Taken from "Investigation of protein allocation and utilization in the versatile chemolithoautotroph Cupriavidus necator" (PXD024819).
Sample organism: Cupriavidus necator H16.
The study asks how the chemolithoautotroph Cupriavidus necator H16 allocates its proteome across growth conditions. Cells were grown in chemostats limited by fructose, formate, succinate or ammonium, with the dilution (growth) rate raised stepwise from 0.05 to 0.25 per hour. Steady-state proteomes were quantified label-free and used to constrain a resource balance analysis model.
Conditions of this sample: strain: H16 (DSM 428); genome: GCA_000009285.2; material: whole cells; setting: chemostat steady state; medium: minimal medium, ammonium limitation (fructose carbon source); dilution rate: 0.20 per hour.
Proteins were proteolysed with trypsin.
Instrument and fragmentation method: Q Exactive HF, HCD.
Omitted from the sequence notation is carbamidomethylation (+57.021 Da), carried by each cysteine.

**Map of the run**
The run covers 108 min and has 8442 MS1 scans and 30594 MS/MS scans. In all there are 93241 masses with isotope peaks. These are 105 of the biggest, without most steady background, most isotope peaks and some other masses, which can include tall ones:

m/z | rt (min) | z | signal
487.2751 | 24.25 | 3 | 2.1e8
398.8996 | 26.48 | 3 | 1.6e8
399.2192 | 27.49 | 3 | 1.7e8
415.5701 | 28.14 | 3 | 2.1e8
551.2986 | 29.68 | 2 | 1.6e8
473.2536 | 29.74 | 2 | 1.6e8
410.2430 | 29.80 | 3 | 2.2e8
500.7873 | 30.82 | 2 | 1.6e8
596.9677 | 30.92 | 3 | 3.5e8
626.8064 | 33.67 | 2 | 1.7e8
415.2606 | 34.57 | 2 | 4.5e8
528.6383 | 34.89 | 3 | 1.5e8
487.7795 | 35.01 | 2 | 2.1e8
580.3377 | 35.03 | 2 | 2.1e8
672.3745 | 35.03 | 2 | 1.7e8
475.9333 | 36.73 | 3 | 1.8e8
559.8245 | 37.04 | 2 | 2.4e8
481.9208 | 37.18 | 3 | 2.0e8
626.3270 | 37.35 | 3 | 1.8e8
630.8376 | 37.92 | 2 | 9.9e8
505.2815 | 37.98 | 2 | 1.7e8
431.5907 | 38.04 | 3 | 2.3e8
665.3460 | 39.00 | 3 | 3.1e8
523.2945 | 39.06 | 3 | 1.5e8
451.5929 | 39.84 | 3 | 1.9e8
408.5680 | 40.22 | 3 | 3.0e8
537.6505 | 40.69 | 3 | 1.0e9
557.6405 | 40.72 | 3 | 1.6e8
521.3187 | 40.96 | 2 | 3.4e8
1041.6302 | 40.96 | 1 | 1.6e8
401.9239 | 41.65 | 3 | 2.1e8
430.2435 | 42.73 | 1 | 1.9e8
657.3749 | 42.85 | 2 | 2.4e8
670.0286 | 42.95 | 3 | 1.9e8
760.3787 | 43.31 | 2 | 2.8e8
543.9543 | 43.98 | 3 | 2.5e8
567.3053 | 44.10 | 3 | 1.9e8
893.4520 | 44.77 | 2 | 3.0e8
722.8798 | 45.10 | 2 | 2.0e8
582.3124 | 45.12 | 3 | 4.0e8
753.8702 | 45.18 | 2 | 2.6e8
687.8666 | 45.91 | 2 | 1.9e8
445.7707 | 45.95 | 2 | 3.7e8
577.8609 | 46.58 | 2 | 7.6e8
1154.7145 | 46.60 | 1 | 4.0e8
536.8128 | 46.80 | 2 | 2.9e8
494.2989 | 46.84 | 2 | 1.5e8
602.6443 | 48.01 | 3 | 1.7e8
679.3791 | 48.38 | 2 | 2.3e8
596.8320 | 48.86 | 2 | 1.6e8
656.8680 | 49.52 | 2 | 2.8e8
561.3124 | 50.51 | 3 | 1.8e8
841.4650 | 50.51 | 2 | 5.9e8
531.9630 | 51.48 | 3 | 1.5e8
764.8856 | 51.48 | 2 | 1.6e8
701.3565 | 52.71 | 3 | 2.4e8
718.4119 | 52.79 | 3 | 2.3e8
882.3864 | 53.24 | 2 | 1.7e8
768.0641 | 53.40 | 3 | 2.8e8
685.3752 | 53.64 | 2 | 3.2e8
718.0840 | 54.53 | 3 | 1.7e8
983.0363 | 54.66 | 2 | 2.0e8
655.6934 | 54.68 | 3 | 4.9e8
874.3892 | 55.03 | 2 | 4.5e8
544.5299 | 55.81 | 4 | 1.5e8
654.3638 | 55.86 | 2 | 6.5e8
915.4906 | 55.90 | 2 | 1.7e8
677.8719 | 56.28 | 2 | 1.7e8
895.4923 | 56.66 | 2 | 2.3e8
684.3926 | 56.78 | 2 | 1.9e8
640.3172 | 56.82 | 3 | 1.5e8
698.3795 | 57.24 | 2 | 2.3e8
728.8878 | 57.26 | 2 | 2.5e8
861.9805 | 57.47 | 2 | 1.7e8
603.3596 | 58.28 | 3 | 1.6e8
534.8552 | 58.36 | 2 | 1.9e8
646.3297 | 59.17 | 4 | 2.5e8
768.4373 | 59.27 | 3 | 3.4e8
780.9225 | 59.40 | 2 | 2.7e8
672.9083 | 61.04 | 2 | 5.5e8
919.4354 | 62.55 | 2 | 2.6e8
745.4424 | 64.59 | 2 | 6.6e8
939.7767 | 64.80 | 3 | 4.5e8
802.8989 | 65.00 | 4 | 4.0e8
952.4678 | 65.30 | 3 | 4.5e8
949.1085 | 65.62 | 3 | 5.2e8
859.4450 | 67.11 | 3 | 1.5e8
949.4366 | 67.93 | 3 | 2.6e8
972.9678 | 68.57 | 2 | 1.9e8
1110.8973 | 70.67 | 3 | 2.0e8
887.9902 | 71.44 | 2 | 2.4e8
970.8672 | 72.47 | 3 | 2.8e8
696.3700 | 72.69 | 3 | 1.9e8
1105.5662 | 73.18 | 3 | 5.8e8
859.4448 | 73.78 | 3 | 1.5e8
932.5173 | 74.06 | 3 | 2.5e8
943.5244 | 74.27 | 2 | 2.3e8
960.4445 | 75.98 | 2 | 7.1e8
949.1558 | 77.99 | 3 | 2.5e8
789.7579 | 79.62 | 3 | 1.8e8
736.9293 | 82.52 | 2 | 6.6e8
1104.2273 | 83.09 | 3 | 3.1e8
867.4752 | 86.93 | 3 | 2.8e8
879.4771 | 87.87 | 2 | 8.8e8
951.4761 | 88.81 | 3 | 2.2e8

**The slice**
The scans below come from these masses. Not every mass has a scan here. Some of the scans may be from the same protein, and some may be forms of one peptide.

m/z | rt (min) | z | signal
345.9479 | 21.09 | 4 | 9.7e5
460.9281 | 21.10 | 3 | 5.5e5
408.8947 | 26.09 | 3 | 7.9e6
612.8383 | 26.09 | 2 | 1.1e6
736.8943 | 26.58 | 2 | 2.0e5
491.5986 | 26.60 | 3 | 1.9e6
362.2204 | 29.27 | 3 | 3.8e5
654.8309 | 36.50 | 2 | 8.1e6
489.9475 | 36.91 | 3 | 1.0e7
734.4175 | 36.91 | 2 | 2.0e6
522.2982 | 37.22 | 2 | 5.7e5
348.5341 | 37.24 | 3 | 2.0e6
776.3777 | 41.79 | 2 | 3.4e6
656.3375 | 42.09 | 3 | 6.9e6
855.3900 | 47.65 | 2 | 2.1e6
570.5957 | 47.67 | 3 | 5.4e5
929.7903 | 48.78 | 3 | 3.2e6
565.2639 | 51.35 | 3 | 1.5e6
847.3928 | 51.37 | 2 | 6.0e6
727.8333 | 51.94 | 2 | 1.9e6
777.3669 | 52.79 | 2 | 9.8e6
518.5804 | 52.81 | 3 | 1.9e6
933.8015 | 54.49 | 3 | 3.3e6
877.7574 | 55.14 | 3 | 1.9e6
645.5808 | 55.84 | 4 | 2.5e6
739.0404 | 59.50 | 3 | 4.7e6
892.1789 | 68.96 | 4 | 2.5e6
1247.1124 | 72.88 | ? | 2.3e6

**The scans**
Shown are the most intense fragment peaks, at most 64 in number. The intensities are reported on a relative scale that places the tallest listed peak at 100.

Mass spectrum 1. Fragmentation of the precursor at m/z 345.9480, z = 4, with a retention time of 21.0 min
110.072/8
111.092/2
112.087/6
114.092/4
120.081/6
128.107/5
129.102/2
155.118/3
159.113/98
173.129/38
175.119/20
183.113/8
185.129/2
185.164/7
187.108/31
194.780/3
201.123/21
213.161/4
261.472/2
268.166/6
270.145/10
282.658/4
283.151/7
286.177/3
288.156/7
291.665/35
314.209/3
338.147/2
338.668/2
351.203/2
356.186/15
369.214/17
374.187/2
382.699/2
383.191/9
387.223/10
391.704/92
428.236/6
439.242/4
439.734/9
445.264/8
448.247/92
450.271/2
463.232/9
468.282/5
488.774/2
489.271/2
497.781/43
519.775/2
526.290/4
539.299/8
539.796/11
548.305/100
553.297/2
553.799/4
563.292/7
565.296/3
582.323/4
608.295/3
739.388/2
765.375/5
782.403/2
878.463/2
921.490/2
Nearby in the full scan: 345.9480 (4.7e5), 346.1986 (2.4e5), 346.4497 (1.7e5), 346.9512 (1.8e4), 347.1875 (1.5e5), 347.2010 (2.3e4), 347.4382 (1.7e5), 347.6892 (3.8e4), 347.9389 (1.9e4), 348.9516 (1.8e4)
First choice: VSVTVIAEHGGRR (firm, 99%)
Assignments:
y1: 175.119
y4: 445.264
y5: 582.323
y5²⁺: 291.665
y5³⁺: 194.780
y6²⁺: 356.186
y7: 782.403
y7²⁺: 391.704
y7³⁺: 261.472
y8²⁺: 448.247
y9²⁺: 497.781
y10²⁺: 548.305
b2: 187.108
b3: 286.177
b4: 387.223
y4-NH3: 428.236
y5-NH3: 565.296
y5-NH3²⁺: 283.151
y7-NH3: 765.375
y7-H2O²⁺: 382.699
y7-NH3²⁺: 383.191
y8-NH3: 878.463
y8-H2O²⁺: 439.242
y8-NH3²⁺: 439.734
y9-H2O²⁺: 488.774
y9-NH3²⁺: 489.271
y10-H2O²⁺: 539.299
y10-NH3²⁺: 539.796
b3-H2O: 268.166
b4-H2O: 369.214
b5-H2O: 468.282
a2: 159.113
internal VT-CO: 173.129
internal VT-H2O: 183.113
internal IA: 185.129
internal VI-CO: 185.164
internal VT: 201.123
internal VI: 213.161
internal SVT-H2O: 270.145
internal SVT: 288.156
internal TVI: 314.209
internal AEH: 338.147
imm H: 110.072
imm R-NH3: 112.087

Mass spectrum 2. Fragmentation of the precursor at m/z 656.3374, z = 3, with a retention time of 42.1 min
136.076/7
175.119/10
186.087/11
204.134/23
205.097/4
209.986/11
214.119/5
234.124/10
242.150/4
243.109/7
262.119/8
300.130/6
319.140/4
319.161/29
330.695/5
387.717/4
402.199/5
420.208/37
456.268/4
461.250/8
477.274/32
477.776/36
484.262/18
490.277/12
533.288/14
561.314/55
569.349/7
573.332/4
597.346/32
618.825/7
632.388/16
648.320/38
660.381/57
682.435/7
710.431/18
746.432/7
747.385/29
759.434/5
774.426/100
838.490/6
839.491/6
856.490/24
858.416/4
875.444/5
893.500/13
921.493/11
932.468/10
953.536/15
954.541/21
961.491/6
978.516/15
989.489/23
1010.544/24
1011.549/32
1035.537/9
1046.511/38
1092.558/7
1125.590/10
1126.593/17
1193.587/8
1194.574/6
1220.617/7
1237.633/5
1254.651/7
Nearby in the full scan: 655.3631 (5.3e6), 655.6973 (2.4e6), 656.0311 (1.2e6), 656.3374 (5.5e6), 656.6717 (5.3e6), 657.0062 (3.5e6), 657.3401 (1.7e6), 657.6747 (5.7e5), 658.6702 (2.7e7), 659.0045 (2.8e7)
First choice: RGLYAVNFGGGQVDITN(+0.98)GK (firm, 99%)
Assignments:
y2: 204.134
y3: 319.161
y4: 420.208
y5: 533.288
y6: 648.320
y7: 747.385
y8: 875.444
y9: 932.468
y10: 989.489
y11: 1046.511
y12: 1193.587
b4: 490.277
b5: 561.314
b6: 660.381
b6²⁺: 330.695
b7: 774.426
b7²⁺: 387.717
b8: 921.493
b8²⁺: 461.250
b9: 978.516
b10: 1035.537
b11: 1092.558
b12: 1220.617
y4-H2O: 402.199
y8-NH3: 858.416
b9-NH3: 961.491
a6: 632.388
a7: 746.432
a8: 893.500
internal GQ: 186.087
internal FG: 205.097
internal VN: 214.119
internal NF-CO: 234.124
internal GGQ: 243.109
internal NF: 262.119
internal GGGQ: 300.130
internal NFG: 319.140
imm Y: 136.076

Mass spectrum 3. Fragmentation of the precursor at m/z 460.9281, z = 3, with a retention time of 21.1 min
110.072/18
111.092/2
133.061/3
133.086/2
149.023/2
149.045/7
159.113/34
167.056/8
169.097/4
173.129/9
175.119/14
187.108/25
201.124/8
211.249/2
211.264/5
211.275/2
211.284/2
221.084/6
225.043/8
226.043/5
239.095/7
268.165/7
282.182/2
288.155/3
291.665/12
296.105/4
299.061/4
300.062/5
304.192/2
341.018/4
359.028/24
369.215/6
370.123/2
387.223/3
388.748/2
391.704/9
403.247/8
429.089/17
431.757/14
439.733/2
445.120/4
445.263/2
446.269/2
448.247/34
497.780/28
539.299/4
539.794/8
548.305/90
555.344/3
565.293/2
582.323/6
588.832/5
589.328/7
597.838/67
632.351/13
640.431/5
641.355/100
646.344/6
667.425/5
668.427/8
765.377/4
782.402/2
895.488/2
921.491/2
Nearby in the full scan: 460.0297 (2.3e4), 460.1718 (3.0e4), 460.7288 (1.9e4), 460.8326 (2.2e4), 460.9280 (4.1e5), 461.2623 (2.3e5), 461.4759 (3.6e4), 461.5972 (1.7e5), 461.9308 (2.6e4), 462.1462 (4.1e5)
Same neutral mass as scan 1, in a different charge state and at about the same time. Recurring here: scan 1's y4, y5, y5²⁺, y7, y7²⁺, y8²⁺, y9²⁺ and y10²⁺.
First choice: VSVTVIAEHGGRR (firm, 99%)
Assignments:
y1: 175.119
y4: 445.263
y5: 582.323
y5²⁺: 291.665
y7: 782.402
y7²⁺: 391.704
y8: 895.488
y8²⁺: 448.247
y9²⁺: 497.780
y10²⁺: 548.305
y11²⁺: 597.838
y12²⁺: 641.355
b2: 187.108
b4: 387.223
y5-NH3: 565.293
y7-NH3: 765.377
y8-NH3²⁺: 439.733
y10-H2O²⁺: 539.299
y10-NH3²⁺: 539.794
y11-H2O²⁺: 588.832
y11-NH3²⁺: 589.328
y12-H2O²⁺: 632.351
b2-H2O: 169.097
b3-H2O: 268.165
b4-H2O: 369.215
a2: 159.113
internal VT-CO: 173.129
internal VT: 201.124
internal SVT: 288.155
imm H: 110.072

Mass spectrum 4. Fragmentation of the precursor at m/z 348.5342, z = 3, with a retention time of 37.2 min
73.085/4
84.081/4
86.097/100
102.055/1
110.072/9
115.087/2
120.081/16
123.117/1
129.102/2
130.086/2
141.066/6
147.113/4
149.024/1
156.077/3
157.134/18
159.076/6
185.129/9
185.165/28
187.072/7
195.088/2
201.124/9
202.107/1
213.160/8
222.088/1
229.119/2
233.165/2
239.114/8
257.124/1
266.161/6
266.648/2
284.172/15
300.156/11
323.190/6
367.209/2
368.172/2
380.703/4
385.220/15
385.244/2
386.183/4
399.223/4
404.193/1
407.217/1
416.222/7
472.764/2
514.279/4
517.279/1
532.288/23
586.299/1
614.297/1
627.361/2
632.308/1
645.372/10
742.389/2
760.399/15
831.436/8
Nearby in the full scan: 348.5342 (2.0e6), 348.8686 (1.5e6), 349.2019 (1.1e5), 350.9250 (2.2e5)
First choice: VLADIFTHK (firm, 99%)
Assignments:
y1: 147.113
y2: 284.172
y3: 385.220
y4: 532.288
y4²⁺: 266.648
y5: 645.372
y5²⁺: 323.190
y6: 760.399
y6²⁺: 380.703
y7: 831.436
y7²⁺: 416.222
y8²⁺: 472.764
b2: 213.160
b4: 399.223
y1-H2O: 129.102
y1-NH3: 130.086
y2-H2O: 266.161
y3-H2O: 367.209
y4-H2O: 514.279
y5-H2O: 627.361
y6-H2O: 742.389
y7-H2O²⁺: 407.217
a2: 185.165
internal LA-CO: 157.134
internal AD-CO: 159.076
internal LA: 185.129
internal AD: 187.072
internal DI-CO: 201.124
internal DI: 229.119
internal TH: 239.114
internal LAD: 300.156
internal FTH-H2O: 368.172
internal FTH: 386.183
imm K-NH3: 84.081
imm L/I: 86.097
imm H: 110.072
imm F: 120.081

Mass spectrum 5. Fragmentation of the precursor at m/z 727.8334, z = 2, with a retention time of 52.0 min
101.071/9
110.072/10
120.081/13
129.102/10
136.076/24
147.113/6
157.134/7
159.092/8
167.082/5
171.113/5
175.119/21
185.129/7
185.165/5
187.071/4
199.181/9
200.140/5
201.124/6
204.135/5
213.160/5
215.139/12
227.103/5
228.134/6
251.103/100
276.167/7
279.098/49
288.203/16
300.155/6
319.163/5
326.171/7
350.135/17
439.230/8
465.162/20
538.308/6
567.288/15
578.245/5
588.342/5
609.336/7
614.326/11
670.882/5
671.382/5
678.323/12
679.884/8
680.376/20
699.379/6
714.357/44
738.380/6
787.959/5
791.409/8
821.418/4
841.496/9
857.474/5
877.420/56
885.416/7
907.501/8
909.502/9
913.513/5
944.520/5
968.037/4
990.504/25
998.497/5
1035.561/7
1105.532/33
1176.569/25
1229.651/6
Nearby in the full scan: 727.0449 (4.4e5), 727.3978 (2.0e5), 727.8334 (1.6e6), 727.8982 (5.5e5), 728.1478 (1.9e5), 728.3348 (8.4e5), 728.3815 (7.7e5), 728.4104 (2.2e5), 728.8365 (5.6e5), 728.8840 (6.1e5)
First choice: DYADLYFQYTR (firm, 99%)
Assignments:
y1: 175.119
y2: 276.167
y3: 439.230
y4: 567.288
y5: 714.357
y6: 877.420
y7: 990.504
y8: 1105.532
y9: 1176.569
b2: 279.098
b3: 350.135
b4: 465.162
b5: 578.245
a2: 251.103
internal AD: 187.071
internal ADL: 300.155
imm Q: 101.071
imm F: 120.081
imm Y: 136.076

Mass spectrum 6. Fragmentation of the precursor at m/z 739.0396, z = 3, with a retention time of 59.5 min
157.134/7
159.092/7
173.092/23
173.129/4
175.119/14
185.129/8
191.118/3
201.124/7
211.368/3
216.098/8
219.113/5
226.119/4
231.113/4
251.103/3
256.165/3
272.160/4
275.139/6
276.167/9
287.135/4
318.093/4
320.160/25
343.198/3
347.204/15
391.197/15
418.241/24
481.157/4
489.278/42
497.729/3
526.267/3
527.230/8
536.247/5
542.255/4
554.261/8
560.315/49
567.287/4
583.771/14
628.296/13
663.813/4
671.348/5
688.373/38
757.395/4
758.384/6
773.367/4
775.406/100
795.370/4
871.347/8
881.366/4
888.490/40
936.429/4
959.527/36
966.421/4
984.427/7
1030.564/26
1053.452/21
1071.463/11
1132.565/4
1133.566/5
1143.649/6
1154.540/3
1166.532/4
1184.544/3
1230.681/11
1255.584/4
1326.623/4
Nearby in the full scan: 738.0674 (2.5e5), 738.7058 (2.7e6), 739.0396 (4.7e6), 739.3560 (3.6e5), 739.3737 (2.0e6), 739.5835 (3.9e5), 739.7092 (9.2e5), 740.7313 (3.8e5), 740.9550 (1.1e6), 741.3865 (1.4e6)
First choice: TAFAYSDDISLAALSQAAAATR at M+1 (firm, 99%)
Assignments:
y1: 175.119
y2: 276.167
y3: 347.204
y4: 418.241
y5: 489.278
y6: 560.315
y7: 688.373
y8: 775.406
y9: 888.490
y10: 959.527
y11: 1030.564
y12: 1143.649
y13: 1230.681
b2: 173.092
b3: 320.160
b4: 391.197
b5: 554.261
b8: 871.347
b9: 984.427
b10: 1071.463
b11: 1184.544
b12: 1255.584
b13: 1326.623
y7-NH3: 671.348
y8-H2O: 757.395
y8-NH3: 758.384
b5-H2O: 536.247
b9-H2O: 966.421
b10-H2O: 1053.452
b11-H2O: 1166.532
a5: 526.267
internal LA-CO: 157.134
internal IS-CO: 173.129
internal LA: 185.129
internal AF-CO: 191.118
internal IS: 201.124
internal SQ: 216.098
internal AF: 219.113
internal YS: 251.103
internal LAA: 256.165
internal SLA: 272.160
internal SQA: 287.135
internal SDD: 318.093
internal SLAA: 343.198
internal YSDD: 481.157

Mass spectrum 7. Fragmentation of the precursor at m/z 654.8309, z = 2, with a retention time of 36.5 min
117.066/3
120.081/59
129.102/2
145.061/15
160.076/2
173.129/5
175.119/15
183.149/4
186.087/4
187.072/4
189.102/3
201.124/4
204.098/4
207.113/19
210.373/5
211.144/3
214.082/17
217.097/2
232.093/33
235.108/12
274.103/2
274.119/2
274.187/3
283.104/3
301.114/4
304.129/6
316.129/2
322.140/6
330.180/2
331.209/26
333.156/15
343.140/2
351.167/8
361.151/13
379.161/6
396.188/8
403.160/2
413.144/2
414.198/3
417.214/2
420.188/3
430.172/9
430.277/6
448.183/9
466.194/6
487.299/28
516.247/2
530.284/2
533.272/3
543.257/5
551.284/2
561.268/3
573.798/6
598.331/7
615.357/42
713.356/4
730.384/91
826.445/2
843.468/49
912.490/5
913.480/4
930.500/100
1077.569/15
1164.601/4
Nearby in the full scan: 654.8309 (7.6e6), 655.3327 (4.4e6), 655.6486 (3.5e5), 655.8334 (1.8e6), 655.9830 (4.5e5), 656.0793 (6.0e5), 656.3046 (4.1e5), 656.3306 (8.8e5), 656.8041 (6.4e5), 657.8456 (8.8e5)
First choice: SGSFSIDQGVGVR (firm, 99%)
Assignments:
y1: 175.119
y2: 274.187
y3: 331.209
y4: 430.277
y5: 487.299
y6: 615.357
y7: 730.384
y8: 843.468
y9: 930.500
y10: 1077.569
y11: 1164.601
b2: 145.061
b3: 232.093
b4: 379.161
b5: 466.194
y6-NH3: 598.331
y7-NH3: 713.356
y8-NH3: 826.445
y9-H2O: 912.490
y9-NH3: 913.480
y10-H2O²⁺: 530.284
y11-H2O²⁺: 573.798
b3-H2O: 214.082
b4-H2O: 361.151
b5-H2O: 448.183
b6-H2O: 561.268
a2: 117.066
a3: 204.098
a4: 351.167
internal SI-CO: 173.129
internal QG: 186.087
internal SI: 201.124
internal SF-CO: 207.113
internal SF-H2O: 217.097
internal SF: 235.108
internal DQG: 301.114
internal SFS-H2O: 304.129
internal SFS: 322.140
internal IDQG: 414.198
imm F: 120.081

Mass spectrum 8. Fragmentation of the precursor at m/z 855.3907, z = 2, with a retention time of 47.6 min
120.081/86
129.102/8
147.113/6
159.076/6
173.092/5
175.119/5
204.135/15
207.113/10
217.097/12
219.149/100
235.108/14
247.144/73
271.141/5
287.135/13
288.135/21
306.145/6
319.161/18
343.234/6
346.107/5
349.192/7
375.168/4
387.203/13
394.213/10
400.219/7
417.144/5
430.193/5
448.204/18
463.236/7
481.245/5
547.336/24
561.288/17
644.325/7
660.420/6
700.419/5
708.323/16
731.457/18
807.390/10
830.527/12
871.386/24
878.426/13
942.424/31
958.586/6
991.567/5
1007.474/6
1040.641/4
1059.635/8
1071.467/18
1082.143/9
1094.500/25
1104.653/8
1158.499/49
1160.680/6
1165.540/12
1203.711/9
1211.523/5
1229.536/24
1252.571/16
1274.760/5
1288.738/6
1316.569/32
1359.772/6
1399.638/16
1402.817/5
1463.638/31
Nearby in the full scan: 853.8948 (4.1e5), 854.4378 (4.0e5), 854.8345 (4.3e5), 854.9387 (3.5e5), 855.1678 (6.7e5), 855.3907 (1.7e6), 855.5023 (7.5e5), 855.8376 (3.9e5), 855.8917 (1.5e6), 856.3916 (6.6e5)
First choice: FVFSASEAYM(+15.99)IEDGK (firm, 99%)
Assignments:
y1: 147.113
y2: 204.135
y3: 319.161
y4: 448.204
y5: 561.288
y6: 708.323
y7: 871.386
y8: 942.424
y9: 1071.467
y10: 1158.499
y11: 1229.536
y12: 1316.569
y13: 1463.638
b2: 247.144
b3: 394.213
b4: 481.245
y1-H2O: 129.102
y4-H2O: 430.193
y6-CH4SO: 644.325
y7-CH4SO: 807.390
y8-CH4SO: 878.426
y9-CH4SO: 1007.474
y10-CH4SO: 1094.500
y11-CH4SO: 1165.540
y11-H2O: 1211.523
y12-CH4SO: 1252.571
y13-CH4SO: 1399.638
b4-H2O: 463.236
a2: 219.149
internal SA: 159.076
internal FS-CO: 207.113
internal FS-H2O: 217.097
internal FS: 235.108
internal FSA-H2O: 288.135
internal FSA: 306.145
imm F: 120.081
Probable second peptide in the scan: TANLPLRPGAIVAGATTQVAIPFRK/3 at m/z 854.83, with b2 173.092, b3 287.135, b4 400.219, y4 547.336, y5 660.420, y6 731.457, y7 830.527, y8 958.586, b10 991.567, y9 1059.635, b11 1104.653, y10 1160.680, b13 1274.760, y12 1288.738, y13 1359.772, b15 1402.817

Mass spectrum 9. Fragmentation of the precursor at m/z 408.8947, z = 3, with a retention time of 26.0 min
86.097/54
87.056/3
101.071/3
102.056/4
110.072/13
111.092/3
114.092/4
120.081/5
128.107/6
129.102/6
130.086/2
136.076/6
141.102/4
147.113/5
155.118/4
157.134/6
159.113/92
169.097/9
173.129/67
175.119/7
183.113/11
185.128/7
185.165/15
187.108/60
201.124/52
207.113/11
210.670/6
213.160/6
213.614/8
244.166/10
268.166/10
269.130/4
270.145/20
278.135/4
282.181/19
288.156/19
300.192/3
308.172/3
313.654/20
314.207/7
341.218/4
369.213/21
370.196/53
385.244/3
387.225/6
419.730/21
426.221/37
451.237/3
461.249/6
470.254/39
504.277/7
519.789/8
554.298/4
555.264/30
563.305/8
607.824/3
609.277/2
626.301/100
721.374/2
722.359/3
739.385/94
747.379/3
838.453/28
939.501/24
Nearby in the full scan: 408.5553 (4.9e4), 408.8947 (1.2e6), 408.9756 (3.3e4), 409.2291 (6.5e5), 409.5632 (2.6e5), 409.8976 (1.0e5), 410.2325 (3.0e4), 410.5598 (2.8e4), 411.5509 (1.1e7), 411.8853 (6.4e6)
Relative to scan 3, this peptide measures about 156.10 Da lighter. The peaks in common include that scan's b2, b4 and y1. Moved by the same mass, divided by the ion's charge: that scan's y5 to 426.221 (y4 here), y5²⁺ to 213.614 (y4²⁺ here), y7 to 626.301 (y6 here), y7²⁺ to 313.654 (y6²⁺ here), y8 to 739.385 (y7 here).
First choice: VSVTVIAEHGGR (firm, 99%)
Assignments:
y1: 175.119
y4: 426.221
y4²⁺: 213.614
y5: 555.264
y5²⁺: 278.135
y6: 626.301
y6²⁺: 313.654
y7: 739.385
y7²⁺: 370.196
y8: 838.453
y8²⁺: 419.730
y9: 939.501
y9²⁺: 470.254
y10²⁺: 519.789
y11²⁺: 563.305
b2: 187.108
b4: 387.225
y5-H2O²⁺: 269.130
y6-NH3: 609.277
y7-H2O: 721.374
y7-NH3: 722.359
y9-H2O²⁺: 461.249
y11-H2O²⁺: 554.298
b2-H2O: 169.097
b3-H2O: 268.166
b4-H2O: 369.213
a2: 159.113
internal IA-CO: 157.134
internal VT-CO: 173.129
internal VT-H2O: 183.113
internal IA: 185.128
internal VI-CO: 185.165
internal VT: 201.124
internal VI: 213.160
internal SVT-H2O: 270.145
internal VTV-H2O: 282.181
internal SVT: 288.156
internal VTV: 300.192
internal TVI: 314.207
internal TVIA: 385.244
imm L/I: 86.097
imm E: 102.056
imm H: 110.072

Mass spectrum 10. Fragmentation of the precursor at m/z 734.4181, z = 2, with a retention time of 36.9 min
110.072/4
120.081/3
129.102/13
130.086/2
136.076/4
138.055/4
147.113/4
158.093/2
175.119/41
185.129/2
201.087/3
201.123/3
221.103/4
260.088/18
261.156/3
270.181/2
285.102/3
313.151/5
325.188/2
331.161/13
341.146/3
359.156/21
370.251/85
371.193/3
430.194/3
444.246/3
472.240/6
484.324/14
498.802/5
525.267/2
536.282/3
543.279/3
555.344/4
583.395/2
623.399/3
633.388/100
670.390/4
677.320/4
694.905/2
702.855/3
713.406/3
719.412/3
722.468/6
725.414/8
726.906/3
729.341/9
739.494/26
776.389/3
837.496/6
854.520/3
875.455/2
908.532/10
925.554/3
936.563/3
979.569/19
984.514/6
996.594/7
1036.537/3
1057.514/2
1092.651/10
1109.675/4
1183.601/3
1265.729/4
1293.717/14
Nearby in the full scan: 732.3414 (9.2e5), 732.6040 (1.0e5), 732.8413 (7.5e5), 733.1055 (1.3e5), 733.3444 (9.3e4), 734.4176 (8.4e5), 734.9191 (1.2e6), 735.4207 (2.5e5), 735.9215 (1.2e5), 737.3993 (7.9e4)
First choice: SDGVIAADVRPLVR (firm, 99%)
Assignments:
y1: 175.119
y4: 484.324
y6: 739.494
y7: 854.520
y8: 925.554
y9: 996.594
y9²⁺: 498.802
y10: 1109.675
y10²⁺: 555.344
y12²⁺: 633.388
b3: 260.088
b4: 359.156
b5: 472.240
b6: 543.279
b8: 729.341
b10: 984.514
b13: 1293.717
y1-NH3: 158.093
y5-NH3: 623.399
y6-NH3: 722.468
y7-NH3: 837.496
y8-NH3: 908.532
y9-NH3: 979.569
y10-NH3: 1092.651
b4-H2O: 341.146
b6-H2O: 525.267
a4: 331.161
a5: 444.246
a13: 1265.729
p-H2O²⁺: 725.414
internal IA: 185.129
internal GVI: 270.181
internal IAAD: 371.193

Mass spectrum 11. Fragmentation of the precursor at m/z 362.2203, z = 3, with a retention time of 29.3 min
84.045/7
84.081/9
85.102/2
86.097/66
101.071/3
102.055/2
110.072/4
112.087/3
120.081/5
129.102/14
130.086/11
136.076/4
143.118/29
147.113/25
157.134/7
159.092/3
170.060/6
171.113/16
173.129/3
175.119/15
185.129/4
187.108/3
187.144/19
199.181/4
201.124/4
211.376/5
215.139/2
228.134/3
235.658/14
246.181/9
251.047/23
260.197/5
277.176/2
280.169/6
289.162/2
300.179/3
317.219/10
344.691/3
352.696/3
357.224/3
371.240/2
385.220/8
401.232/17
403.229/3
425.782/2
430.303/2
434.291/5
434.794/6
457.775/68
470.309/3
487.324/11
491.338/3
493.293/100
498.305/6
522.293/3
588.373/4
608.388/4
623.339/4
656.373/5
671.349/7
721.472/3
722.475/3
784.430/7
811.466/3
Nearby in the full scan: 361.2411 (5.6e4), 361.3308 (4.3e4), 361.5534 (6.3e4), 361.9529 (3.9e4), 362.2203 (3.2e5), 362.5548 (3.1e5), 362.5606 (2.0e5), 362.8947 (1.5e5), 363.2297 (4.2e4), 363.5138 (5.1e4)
First choice: VALLERVER (firm, 99%)
Assignments:
y1: 175.119
y3: 403.229
y4²⁺: 280.169
y5²⁺: 344.691
y6²⁺: 401.232
y7²⁺: 457.775
y8²⁺: 493.293
b2: 171.113
y3-H2O: 385.220
y5-NH3: 671.349
y6-NH3: 784.430
a2: 143.118
internal AL-CO: 157.134
internal AL: 185.129
internal LERV: 498.305
imm E-H2O: 84.045
imm L/I: 86.097
imm E: 102.055
imm R-NH3: 112.087

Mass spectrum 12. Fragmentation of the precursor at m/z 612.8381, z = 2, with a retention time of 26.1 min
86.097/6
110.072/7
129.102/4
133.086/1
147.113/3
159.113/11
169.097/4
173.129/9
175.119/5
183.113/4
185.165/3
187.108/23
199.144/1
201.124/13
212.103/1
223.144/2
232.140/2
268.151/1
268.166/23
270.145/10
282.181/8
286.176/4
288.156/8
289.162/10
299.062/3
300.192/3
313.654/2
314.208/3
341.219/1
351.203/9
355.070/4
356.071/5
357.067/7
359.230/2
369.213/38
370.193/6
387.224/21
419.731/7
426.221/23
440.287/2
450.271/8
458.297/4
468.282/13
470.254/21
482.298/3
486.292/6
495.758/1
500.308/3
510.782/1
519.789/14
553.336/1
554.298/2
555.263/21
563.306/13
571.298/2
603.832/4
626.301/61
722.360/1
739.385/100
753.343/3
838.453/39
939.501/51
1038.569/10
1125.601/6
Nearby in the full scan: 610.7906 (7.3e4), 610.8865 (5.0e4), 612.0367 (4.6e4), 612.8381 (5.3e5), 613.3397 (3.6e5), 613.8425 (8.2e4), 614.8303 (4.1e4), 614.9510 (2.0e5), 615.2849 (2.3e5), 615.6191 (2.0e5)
The same neutral mass as scan 9, in a different charge state and at about the same time. The peaks in common include scan 9's y7, y7²⁺, y8, y8²⁺, y9, y9²⁺, y10²⁺ and y11²⁺.
First choice: VSVTVIAEHGGR (firm, 99%)
Assignments:
y1: 175.119
y2: 232.140
y3: 289.162
y4: 426.221
y5: 555.263
y6: 626.301
y6²⁺: 313.654
y7: 739.385
y7²⁺: 370.193
y8: 838.453
y8²⁺: 419.731
y9: 939.501
y9²⁺: 470.254
y10: 1038.569
y10²⁺: 519.789
y11: 1125.601
y11²⁺: 563.306
b2: 187.108
b3: 286.176
b4: 387.224
b5: 486.292
y7-NH3: 722.360
y10-H2O²⁺: 510.782
y11-H2O²⁺: 554.298
b2-H2O: 169.097
b3-H2O: 268.166
b4-H2O: 369.213
b5-H2O: 468.282
a2: 159.113
a4: 359.230
a5: 458.297
p-H2O²⁺: 603.832
internal VT-CO: 173.129
internal VT-H2O: 183.113
internal VT: 201.124
internal SVT-H2O: 270.145
internal VTV-H2O: 282.181
internal SVT: 288.156
internal VTV: 300.192
internal TVI: 314.208
imm L/I: 86.097
imm H: 110.072

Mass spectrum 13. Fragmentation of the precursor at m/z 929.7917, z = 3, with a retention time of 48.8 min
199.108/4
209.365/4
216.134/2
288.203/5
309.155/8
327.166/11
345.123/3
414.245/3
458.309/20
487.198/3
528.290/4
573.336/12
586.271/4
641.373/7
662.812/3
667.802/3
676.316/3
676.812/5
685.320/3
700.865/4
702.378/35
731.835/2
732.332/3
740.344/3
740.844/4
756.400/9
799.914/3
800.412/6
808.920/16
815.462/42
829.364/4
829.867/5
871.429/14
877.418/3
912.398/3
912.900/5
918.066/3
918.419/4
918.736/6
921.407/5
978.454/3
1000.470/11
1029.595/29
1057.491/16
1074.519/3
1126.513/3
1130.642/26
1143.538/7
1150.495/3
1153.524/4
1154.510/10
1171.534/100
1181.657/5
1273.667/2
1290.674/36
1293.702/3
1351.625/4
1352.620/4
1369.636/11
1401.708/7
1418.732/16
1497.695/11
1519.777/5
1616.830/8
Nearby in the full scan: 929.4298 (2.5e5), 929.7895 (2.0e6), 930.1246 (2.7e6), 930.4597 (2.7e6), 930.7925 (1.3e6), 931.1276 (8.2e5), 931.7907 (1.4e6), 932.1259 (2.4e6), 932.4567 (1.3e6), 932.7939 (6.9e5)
First choice: RGSLNLDDEGNPTQCTTLIEDGILR (firm, 99%)
Assignments:
y2: 288.203
y4: 458.309
y5: 573.336
y6: 702.378
y7: 815.462
y9: 1029.595
y10: 1130.642
y11: 1290.674
y12: 1418.732
y13: 1519.777
y14: 1616.830
y14²⁺: 808.920
b4: 414.245
b5: 528.290
b6: 641.373
b7: 756.400
b8: 871.429
b9: 1000.470
b10: 1057.491
b11: 1171.534
b11²⁺: 586.271
b13: 1369.636
b13²⁺: 685.320
b14: 1497.695
b15²⁺: 829.364
y12-NH3: 1401.708
y12-H2O²⁺: 700.865
y14-H2O²⁺: 799.914
y14-NH3²⁺: 800.412
b11-H2O: 1153.524
b11-NH3: 1154.510
b13-H2O: 1351.625
b13-NH3: 1352.620
b13-H2O²⁺: 676.316
b13-NH3²⁺: 676.812
b14-H2O²⁺: 740.344
b14-NH3²⁺: 740.844
b17-H2O²⁺: 921.407
a11: 1143.538
internal PT: 199.108
internal PTQ-H2O: 309.155
internal PTQ: 327.166
internal PTQC: 487.198
b15²⁺ isotope: 829.867

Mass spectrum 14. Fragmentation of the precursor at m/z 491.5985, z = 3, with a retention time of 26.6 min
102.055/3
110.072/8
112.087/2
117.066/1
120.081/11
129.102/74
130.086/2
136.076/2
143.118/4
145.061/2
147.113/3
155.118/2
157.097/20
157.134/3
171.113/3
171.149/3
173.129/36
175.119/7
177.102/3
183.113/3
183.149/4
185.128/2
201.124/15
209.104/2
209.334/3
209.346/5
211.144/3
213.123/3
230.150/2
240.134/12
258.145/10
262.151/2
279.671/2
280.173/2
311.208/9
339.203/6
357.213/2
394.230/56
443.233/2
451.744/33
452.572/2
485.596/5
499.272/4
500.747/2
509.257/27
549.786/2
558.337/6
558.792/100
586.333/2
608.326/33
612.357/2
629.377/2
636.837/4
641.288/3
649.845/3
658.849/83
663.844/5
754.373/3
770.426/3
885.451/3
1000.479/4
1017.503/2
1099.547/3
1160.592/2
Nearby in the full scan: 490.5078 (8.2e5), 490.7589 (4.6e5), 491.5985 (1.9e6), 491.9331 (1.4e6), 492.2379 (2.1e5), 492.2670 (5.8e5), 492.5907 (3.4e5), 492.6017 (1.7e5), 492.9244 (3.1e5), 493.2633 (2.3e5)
First choice: GVTVVDDGTLANRR (firm, 99%)
Assignments:
y1: 175.119
y7²⁺: 394.230
y8²⁺: 451.744
y9: 1017.503
y9²⁺: 509.257
y10²⁺: 558.792
y11²⁺: 608.326
y12²⁺: 658.849
b2: 157.097
b3: 258.145
b4: 357.213
b13²⁺: 649.845
y4-NH3: 499.272
y5-NH3: 612.357
y7-NH3: 770.426
y8-NH3: 885.451
y8-NH3²⁺: 443.233
y9-NH3: 1000.479
y9-NH3²⁺: 500.747
y10-NH3: 1099.547
y10-H2O²⁺: 549.786
b3-H2O: 240.134
b4-H2O: 339.203
a2: 129.102
a3: 230.150
p-H2O³⁺: 485.596
internal LA-CO: 157.134
internal VT-CO: 173.129
internal VT-H2O: 183.113
internal LA: 185.128
internal VT: 201.124
imm R-NH3: 112.087

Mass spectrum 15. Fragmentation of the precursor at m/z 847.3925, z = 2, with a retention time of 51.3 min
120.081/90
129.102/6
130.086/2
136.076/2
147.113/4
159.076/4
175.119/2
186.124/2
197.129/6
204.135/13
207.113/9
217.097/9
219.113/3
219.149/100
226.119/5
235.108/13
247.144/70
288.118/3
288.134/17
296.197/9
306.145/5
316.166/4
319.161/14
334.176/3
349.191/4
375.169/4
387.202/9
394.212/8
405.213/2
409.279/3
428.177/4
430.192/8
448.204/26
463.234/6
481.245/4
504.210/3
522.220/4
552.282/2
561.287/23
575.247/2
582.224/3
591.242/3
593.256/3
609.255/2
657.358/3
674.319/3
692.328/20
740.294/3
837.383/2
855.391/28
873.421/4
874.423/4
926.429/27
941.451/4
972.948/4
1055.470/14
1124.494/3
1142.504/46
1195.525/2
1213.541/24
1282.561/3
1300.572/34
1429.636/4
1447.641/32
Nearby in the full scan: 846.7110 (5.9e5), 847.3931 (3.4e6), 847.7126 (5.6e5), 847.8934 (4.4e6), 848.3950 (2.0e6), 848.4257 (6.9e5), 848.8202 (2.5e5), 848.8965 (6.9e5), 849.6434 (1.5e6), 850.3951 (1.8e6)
Compared with scan 8, the neutral mass is about 16.00 Da lighter. Recurring here: scan 8's b2, b3, b4, y1, y2, y3, y4 and y5. Moved by the same mass: scan 8's y6 to 692.328, y7 to 855.391, y8 to 926.429, y9 to 1055.470, y10 to 1142.504.
First choice: FVFSASEAYMIEDGK (firm, 99%)
Assignments:
y1: 147.113
y2: 204.135
y3: 319.161
y4: 448.204
y5: 561.287
y6: 692.328
y7: 855.391
y8: 926.429
y9: 1055.470
y10: 1142.504
y11: 1213.541
y12: 1300.572
y13: 1447.641
b2: 247.144
b3: 394.212
b4: 481.245
b5: 552.282
y1-H2O: 129.102
y1-NH3: 130.086
y2-H2O: 186.124
y4-H2O: 430.192
y6-H2O: 674.319
y7-H2O: 837.383
y10-H2O: 1124.494
y11-H2O: 1195.525
y12-H2O: 1282.561
y13-H2O: 1429.636
b4-H2O: 463.234
a2: 219.149
internal SA: 159.076
internal FS-CO: 207.113
internal FS-H2O: 217.097
internal FS: 235.108
internal ASE: 288.118
internal FSA-H2O: 288.134
internal FSA: 306.145
internal VFS-H2O: 316.166
internal VFS: 334.176
internal VFSA: 405.213
imm F: 120.081
imm Y: 136.076

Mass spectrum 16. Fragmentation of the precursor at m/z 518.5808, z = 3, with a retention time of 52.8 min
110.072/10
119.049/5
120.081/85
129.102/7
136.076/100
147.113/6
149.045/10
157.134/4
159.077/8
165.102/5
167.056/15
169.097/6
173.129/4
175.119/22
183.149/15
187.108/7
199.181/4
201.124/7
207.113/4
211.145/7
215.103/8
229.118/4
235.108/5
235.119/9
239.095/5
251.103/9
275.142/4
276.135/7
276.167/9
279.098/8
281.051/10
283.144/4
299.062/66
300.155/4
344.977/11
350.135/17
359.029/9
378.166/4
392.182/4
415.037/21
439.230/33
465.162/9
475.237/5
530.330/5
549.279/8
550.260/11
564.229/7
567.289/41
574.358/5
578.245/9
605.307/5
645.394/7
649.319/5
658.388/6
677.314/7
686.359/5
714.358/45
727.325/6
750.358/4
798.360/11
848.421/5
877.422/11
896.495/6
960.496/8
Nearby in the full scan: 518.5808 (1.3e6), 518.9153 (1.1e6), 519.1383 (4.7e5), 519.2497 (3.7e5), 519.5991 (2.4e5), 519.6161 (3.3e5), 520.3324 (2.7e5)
Relative to scan 5, this peptide measures about 99.07 Da heavier. Shared peaks include scan 5's y1, y2, y3, y4, y5 and y6. Shifted by that mass: scan 5's b2 to 378.166 (b3 here), b4 to 564.229 (b5 here), b5 to 677.314 (b6 here).
First choice: VDYADLYFQYTR (firm, 99%)
Assignments:
y1: 175.119
y2: 276.167
y3: 439.230
y4: 567.289
y5: 714.358
y6: 877.422
b2: 215.103
b3: 378.166
b5: 564.229
b6: 677.314
y4-H2O: 549.279
y4-NH3: 550.260
y4-H2O²⁺: 275.142
a2: 187.108
a6: 649.319
internal DL-CO: 201.124
internal YA-CO: 207.113
internal DL: 229.118
internal YA: 235.108
internal DY-CO: 251.103
internal FQ: 276.135
internal DY: 279.098
internal ADL: 300.155
internal DYA: 350.135
internal DLY: 392.182
internal DYAD: 465.162
imm F: 120.081
imm Y: 136.076

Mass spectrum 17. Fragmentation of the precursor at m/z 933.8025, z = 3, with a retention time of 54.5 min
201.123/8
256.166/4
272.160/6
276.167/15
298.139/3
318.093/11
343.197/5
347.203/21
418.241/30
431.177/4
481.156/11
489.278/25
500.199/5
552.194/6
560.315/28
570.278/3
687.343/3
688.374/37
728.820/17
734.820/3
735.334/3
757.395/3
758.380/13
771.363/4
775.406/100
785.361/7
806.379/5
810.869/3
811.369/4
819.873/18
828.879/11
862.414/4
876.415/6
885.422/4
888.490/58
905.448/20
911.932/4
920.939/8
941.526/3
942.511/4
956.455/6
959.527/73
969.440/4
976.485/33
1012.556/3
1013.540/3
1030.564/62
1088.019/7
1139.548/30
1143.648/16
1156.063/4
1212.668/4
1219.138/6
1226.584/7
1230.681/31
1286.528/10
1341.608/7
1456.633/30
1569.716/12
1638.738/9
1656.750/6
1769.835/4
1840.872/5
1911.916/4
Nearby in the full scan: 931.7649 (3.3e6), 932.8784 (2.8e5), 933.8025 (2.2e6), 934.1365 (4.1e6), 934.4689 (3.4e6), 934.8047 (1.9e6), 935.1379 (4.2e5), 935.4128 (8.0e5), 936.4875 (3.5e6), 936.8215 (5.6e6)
First choice: AVSGDRTAFAYSDDISLAALSQAAAATR (firm, 99%)
Assignments:
y2: 276.167
y3: 347.203
y4: 418.241
y5: 489.278
y6: 560.315
y7: 688.374
y8: 775.406
y9: 888.490
y10: 959.527
y11: 1030.564
y12: 1143.648
y13: 1230.681
b7: 687.343
b8: 758.380
b9: 905.448
b10: 976.485
b11: 1139.548
b11²⁺: 570.278
b12: 1226.584
b13: 1341.608
b14: 1456.633
b14²⁺: 728.820
b15: 1569.716
b15²⁺: 785.361
b16: 1656.750
b16²⁺: 828.879
b17: 1769.835
b17²⁺: 885.422
b18: 1840.872
b18²⁺: 920.939
b19: 1911.916
b19²⁺: 956.455
b23²⁺: 1156.063
y8-H2O: 757.395
y11-H2O: 1012.556
y11-NH3: 1013.540
y13-H2O: 1212.668
b16-H2O: 1638.738
b16-H2O²⁺: 819.873
b17-H2O²⁺: 876.415
b18-H2O²⁺: 911.932
internal IS: 201.123
internal LAA: 256.166
internal SLA: 272.160
internal SDD: 318.093
internal SLAA: 343.197
internal SDDI: 431.177
internal YSDD: 481.156

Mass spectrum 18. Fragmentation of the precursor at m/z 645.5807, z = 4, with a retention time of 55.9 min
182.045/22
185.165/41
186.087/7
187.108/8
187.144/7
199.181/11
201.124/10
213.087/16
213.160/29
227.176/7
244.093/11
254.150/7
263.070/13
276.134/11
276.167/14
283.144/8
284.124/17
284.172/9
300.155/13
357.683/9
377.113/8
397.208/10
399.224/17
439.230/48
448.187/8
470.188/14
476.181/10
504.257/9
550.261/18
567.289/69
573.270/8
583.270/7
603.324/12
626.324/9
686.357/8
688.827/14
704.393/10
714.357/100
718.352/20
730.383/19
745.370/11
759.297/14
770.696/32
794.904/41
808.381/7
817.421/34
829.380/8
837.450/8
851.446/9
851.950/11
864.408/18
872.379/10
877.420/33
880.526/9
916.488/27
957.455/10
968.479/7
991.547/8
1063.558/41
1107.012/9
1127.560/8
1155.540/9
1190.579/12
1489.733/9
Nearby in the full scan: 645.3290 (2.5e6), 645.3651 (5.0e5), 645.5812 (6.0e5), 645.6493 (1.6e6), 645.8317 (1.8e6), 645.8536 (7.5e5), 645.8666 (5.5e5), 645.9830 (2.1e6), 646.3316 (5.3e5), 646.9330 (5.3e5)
First choice: VLADIFTHKVDYADLYFQYTR at M+1 (good, 90%)
Assignments:
y2: 276.167
y3: 439.230
y4: 567.289
y5: 714.357
y5²⁺: 357.683
y6: 877.420
b2: 213.160
b4: 399.224
b14²⁺: 794.904
b15²⁺: 851.446
y4-NH3: 550.261
a2: 185.165
internal LAD: 300.155
b15²⁺ isotope: 851.950

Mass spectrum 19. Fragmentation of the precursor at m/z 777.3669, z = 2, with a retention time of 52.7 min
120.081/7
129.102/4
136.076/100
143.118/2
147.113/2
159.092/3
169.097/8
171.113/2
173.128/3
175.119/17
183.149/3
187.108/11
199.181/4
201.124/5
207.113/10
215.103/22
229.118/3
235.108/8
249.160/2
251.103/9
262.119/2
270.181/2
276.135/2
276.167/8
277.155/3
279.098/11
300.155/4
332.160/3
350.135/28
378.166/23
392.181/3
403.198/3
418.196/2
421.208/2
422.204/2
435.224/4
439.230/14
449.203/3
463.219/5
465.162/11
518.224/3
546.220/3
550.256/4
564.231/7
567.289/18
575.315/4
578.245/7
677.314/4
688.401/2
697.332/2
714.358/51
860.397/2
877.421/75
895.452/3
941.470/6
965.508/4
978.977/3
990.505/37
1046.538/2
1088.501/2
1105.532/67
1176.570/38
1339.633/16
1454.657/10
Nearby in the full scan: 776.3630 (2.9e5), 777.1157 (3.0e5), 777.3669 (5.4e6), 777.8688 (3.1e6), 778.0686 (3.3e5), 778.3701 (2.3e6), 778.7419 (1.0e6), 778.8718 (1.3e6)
The same neutral mass as scan 16, at another charge and at about the same time. Shared peaks include that scan's b5, b6, y1, y2, y3, y4, y5 and y6.
First choice: VDYADLYFQYTR (firm, 99%)
Assignments:
y1: 175.119
y2: 276.167
y3: 439.230
y4: 567.289
y5: 714.358
y6: 877.421
y7: 990.505
y8: 1105.532
y9: 1176.570
y10: 1339.633
y11: 1454.657
b2: 215.103
b3: 378.166
b4: 449.203
b5: 564.231
b6: 677.314
y3-NH3: 422.204
y5-NH3: 697.332
y6-NH3: 860.397
y8-NH3: 1088.501
b5-H2O: 546.220
a2: 187.108
a4: 421.208
internal DL-CO: 201.124
internal YA-CO: 207.113
internal DL: 229.118
internal YA: 235.108
internal LY-CO: 249.160
internal DY-CO: 251.103
internal FQ: 276.135
internal LY: 277.155
internal DY: 279.098
internal ADL: 300.155
internal DYA: 350.135
internal DLY: 392.181
internal YADL: 463.219
internal DYAD: 465.162
imm F: 120.081
imm Y: 136.076

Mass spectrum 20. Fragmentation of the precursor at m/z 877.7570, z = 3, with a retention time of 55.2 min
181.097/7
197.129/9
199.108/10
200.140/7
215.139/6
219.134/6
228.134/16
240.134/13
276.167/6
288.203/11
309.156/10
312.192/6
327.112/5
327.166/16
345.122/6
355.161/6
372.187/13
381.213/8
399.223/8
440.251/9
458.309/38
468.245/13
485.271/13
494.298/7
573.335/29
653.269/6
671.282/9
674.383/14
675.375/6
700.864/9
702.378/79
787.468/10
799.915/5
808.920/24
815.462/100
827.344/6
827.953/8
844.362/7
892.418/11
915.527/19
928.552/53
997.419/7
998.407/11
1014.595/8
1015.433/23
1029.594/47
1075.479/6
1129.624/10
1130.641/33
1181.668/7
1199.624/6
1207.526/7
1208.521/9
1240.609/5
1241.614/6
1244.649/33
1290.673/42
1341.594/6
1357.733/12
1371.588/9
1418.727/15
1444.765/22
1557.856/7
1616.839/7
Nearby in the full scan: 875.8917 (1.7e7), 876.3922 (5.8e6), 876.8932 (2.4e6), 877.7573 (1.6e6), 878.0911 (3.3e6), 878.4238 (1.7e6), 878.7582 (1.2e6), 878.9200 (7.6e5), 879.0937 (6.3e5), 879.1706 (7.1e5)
Compared with scan 13, this peptide measures about 156.10 Da lighter. Shared peaks include that scan's y6, y7, y9, y10, y11, y12, y14 and y14²⁺. Moved by the same mass: scan 13's b5 to 372.187 (b4 here), b6 to 485.271 (b5 here), b9 to 844.362 (b8 here), b11 to 1015.433 (b10 here), b14 to 1341.594 (b13 here).
First choice: GSLNLDDEGNPTQCTTLIEDGILR (firm, 99%)
Assignments:
y2: 288.203
y4: 458.309
y5: 573.335
y6: 702.378
y7: 815.462
y8: 928.552
y9: 1029.594
y10: 1130.641
y11: 1290.673
y12: 1418.727
y14: 1616.839
y14²⁺: 808.920
b4: 372.187
b5: 485.271
b8: 844.362
b10: 1015.433
b13: 1341.594
y12-H2O²⁺: 700.864
y14-H2O²⁺: 799.915
b3-H2O: 240.134
b4-NH3: 355.161
b5-NH3: 468.245
b8-NH3: 827.344
b10-H2O: 997.419
b10-NH3: 998.407
internal PT-H2O: 181.097
internal TL-H2O: 197.129
internal PT: 199.108
internal LN-CO: 200.140
internal TL: 215.139
internal LN: 228.134
internal PTQ-H2O: 309.156
internal PTQ: 327.166
internal DGIL: 399.223

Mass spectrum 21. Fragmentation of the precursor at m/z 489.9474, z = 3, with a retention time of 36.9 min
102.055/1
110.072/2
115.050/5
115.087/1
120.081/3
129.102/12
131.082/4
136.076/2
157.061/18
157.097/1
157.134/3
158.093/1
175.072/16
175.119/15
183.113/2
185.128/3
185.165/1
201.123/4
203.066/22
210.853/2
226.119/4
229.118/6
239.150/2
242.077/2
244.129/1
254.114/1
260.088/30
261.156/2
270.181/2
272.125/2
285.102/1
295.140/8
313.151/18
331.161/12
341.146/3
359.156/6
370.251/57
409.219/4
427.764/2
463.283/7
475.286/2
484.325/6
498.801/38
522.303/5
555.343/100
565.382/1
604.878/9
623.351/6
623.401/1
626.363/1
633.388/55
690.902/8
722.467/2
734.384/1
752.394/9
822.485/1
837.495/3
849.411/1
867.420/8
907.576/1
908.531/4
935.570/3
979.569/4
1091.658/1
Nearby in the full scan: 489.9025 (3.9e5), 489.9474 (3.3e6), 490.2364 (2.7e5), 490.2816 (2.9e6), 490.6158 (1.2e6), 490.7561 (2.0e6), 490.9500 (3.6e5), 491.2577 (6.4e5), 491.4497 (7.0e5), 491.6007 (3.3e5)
Same neutral mass as scan 10, in a different charge state and at about the same time. Shared peaks include scan 10's b3, b4, y1, y4, y9²⁺, y10²⁺ and y12²⁺.
First choice: SDGVIAADVRPLVR (firm, 99%)
Assignments:
y1: 175.119
y4: 484.325
y6²⁺: 370.251
y7²⁺: 427.764
y8²⁺: 463.283
y9²⁺: 498.801
y10²⁺: 555.343
y11²⁺: 604.878
y12²⁺: 633.388
y13²⁺: 690.902
b2: 203.066
b3: 260.088
b4: 359.156
y1-NH3: 158.093
y5-NH3: 623.401
y6-NH3: 722.467
y7-NH3: 837.495
y8-NH3: 908.531
y9-NH3: 979.569
b3-H2O: 242.077
b4-H2O: 341.146
a2: 175.072
a4: 331.161
internal GV-CO: 129.102
internal GV: 157.097
internal IA-CO: 157.134
internal IA: 185.128
internal GVI: 270.181
internal DGV: 272.125

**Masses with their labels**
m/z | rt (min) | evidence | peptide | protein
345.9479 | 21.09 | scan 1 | VSVTVIAEHGGRR | tldD
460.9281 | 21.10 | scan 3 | VSVTVIAEHGGRR | tldD
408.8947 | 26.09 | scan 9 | VSVTVIAEHGGR | tldD
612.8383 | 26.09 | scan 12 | VSVTVIAEHGGR | tldD
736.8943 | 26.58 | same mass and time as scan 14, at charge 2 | GVTVVDDGTLANRR | tldD
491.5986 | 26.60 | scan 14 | GVTVVDDGTLANRR | tldD
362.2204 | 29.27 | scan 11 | VALLERVER | tldD
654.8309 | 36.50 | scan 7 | SGSFSIDQGVGVR | tldD
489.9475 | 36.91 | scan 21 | SDGVIAADVRPLVR | tldD
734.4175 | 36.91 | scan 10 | SDGVIAADVRPLVR | tldD
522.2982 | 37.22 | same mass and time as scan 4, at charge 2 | VLADIFTHK | tldD
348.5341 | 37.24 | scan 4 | VLADIFTHK | tldD
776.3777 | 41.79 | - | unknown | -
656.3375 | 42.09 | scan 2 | RGLYAVNFGGGQVDITN(+0.98)GK | tldD
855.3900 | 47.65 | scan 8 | FVFSASEAYM(+15.99)IEDGK | tldD
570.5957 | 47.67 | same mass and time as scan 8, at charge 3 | FVFSASEAYM(+15.99)IEDGK | tldD
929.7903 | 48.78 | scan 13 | RGSLNLDDEGNPTQCTTLIEDGILR | tldD
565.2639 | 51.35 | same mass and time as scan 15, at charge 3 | FVFSASEAYMIEDGK | tldD
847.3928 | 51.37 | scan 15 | FVFSASEAYMIEDGK | tldD
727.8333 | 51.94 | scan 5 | DYADLYFQYTR | tldD
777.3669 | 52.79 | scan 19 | VDYADLYFQYTR | tldD
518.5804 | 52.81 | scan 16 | VDYADLYFQYTR | tldD
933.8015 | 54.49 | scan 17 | AVSGDRTAFAYSDDISLAALSQAAAATR | tldD
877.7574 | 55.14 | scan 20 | GSLNLDDEGNPTQCTTLIEDGILR | tldD
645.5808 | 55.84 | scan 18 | VLADIFTHKVDYADLYFQYTR at M+1 | tldD
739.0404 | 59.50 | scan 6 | TAFAYSDDISLAALSQAAAATR at M+1 | tldD
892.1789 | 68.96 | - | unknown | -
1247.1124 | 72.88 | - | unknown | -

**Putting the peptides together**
- Scans 1, 2, 3, 4, 5, 6, 7, 8, 9, 10, 11, 12, 13, 14, 15, 16, 17, 18, 19, 20 and 21: 16 peptides of Metalloprotease TldD (tldD, Q0KCK6). These scans cover residues 32-52, 65-105, 145-153, 181-207, 298-335 and 389-422 of its 486 residues.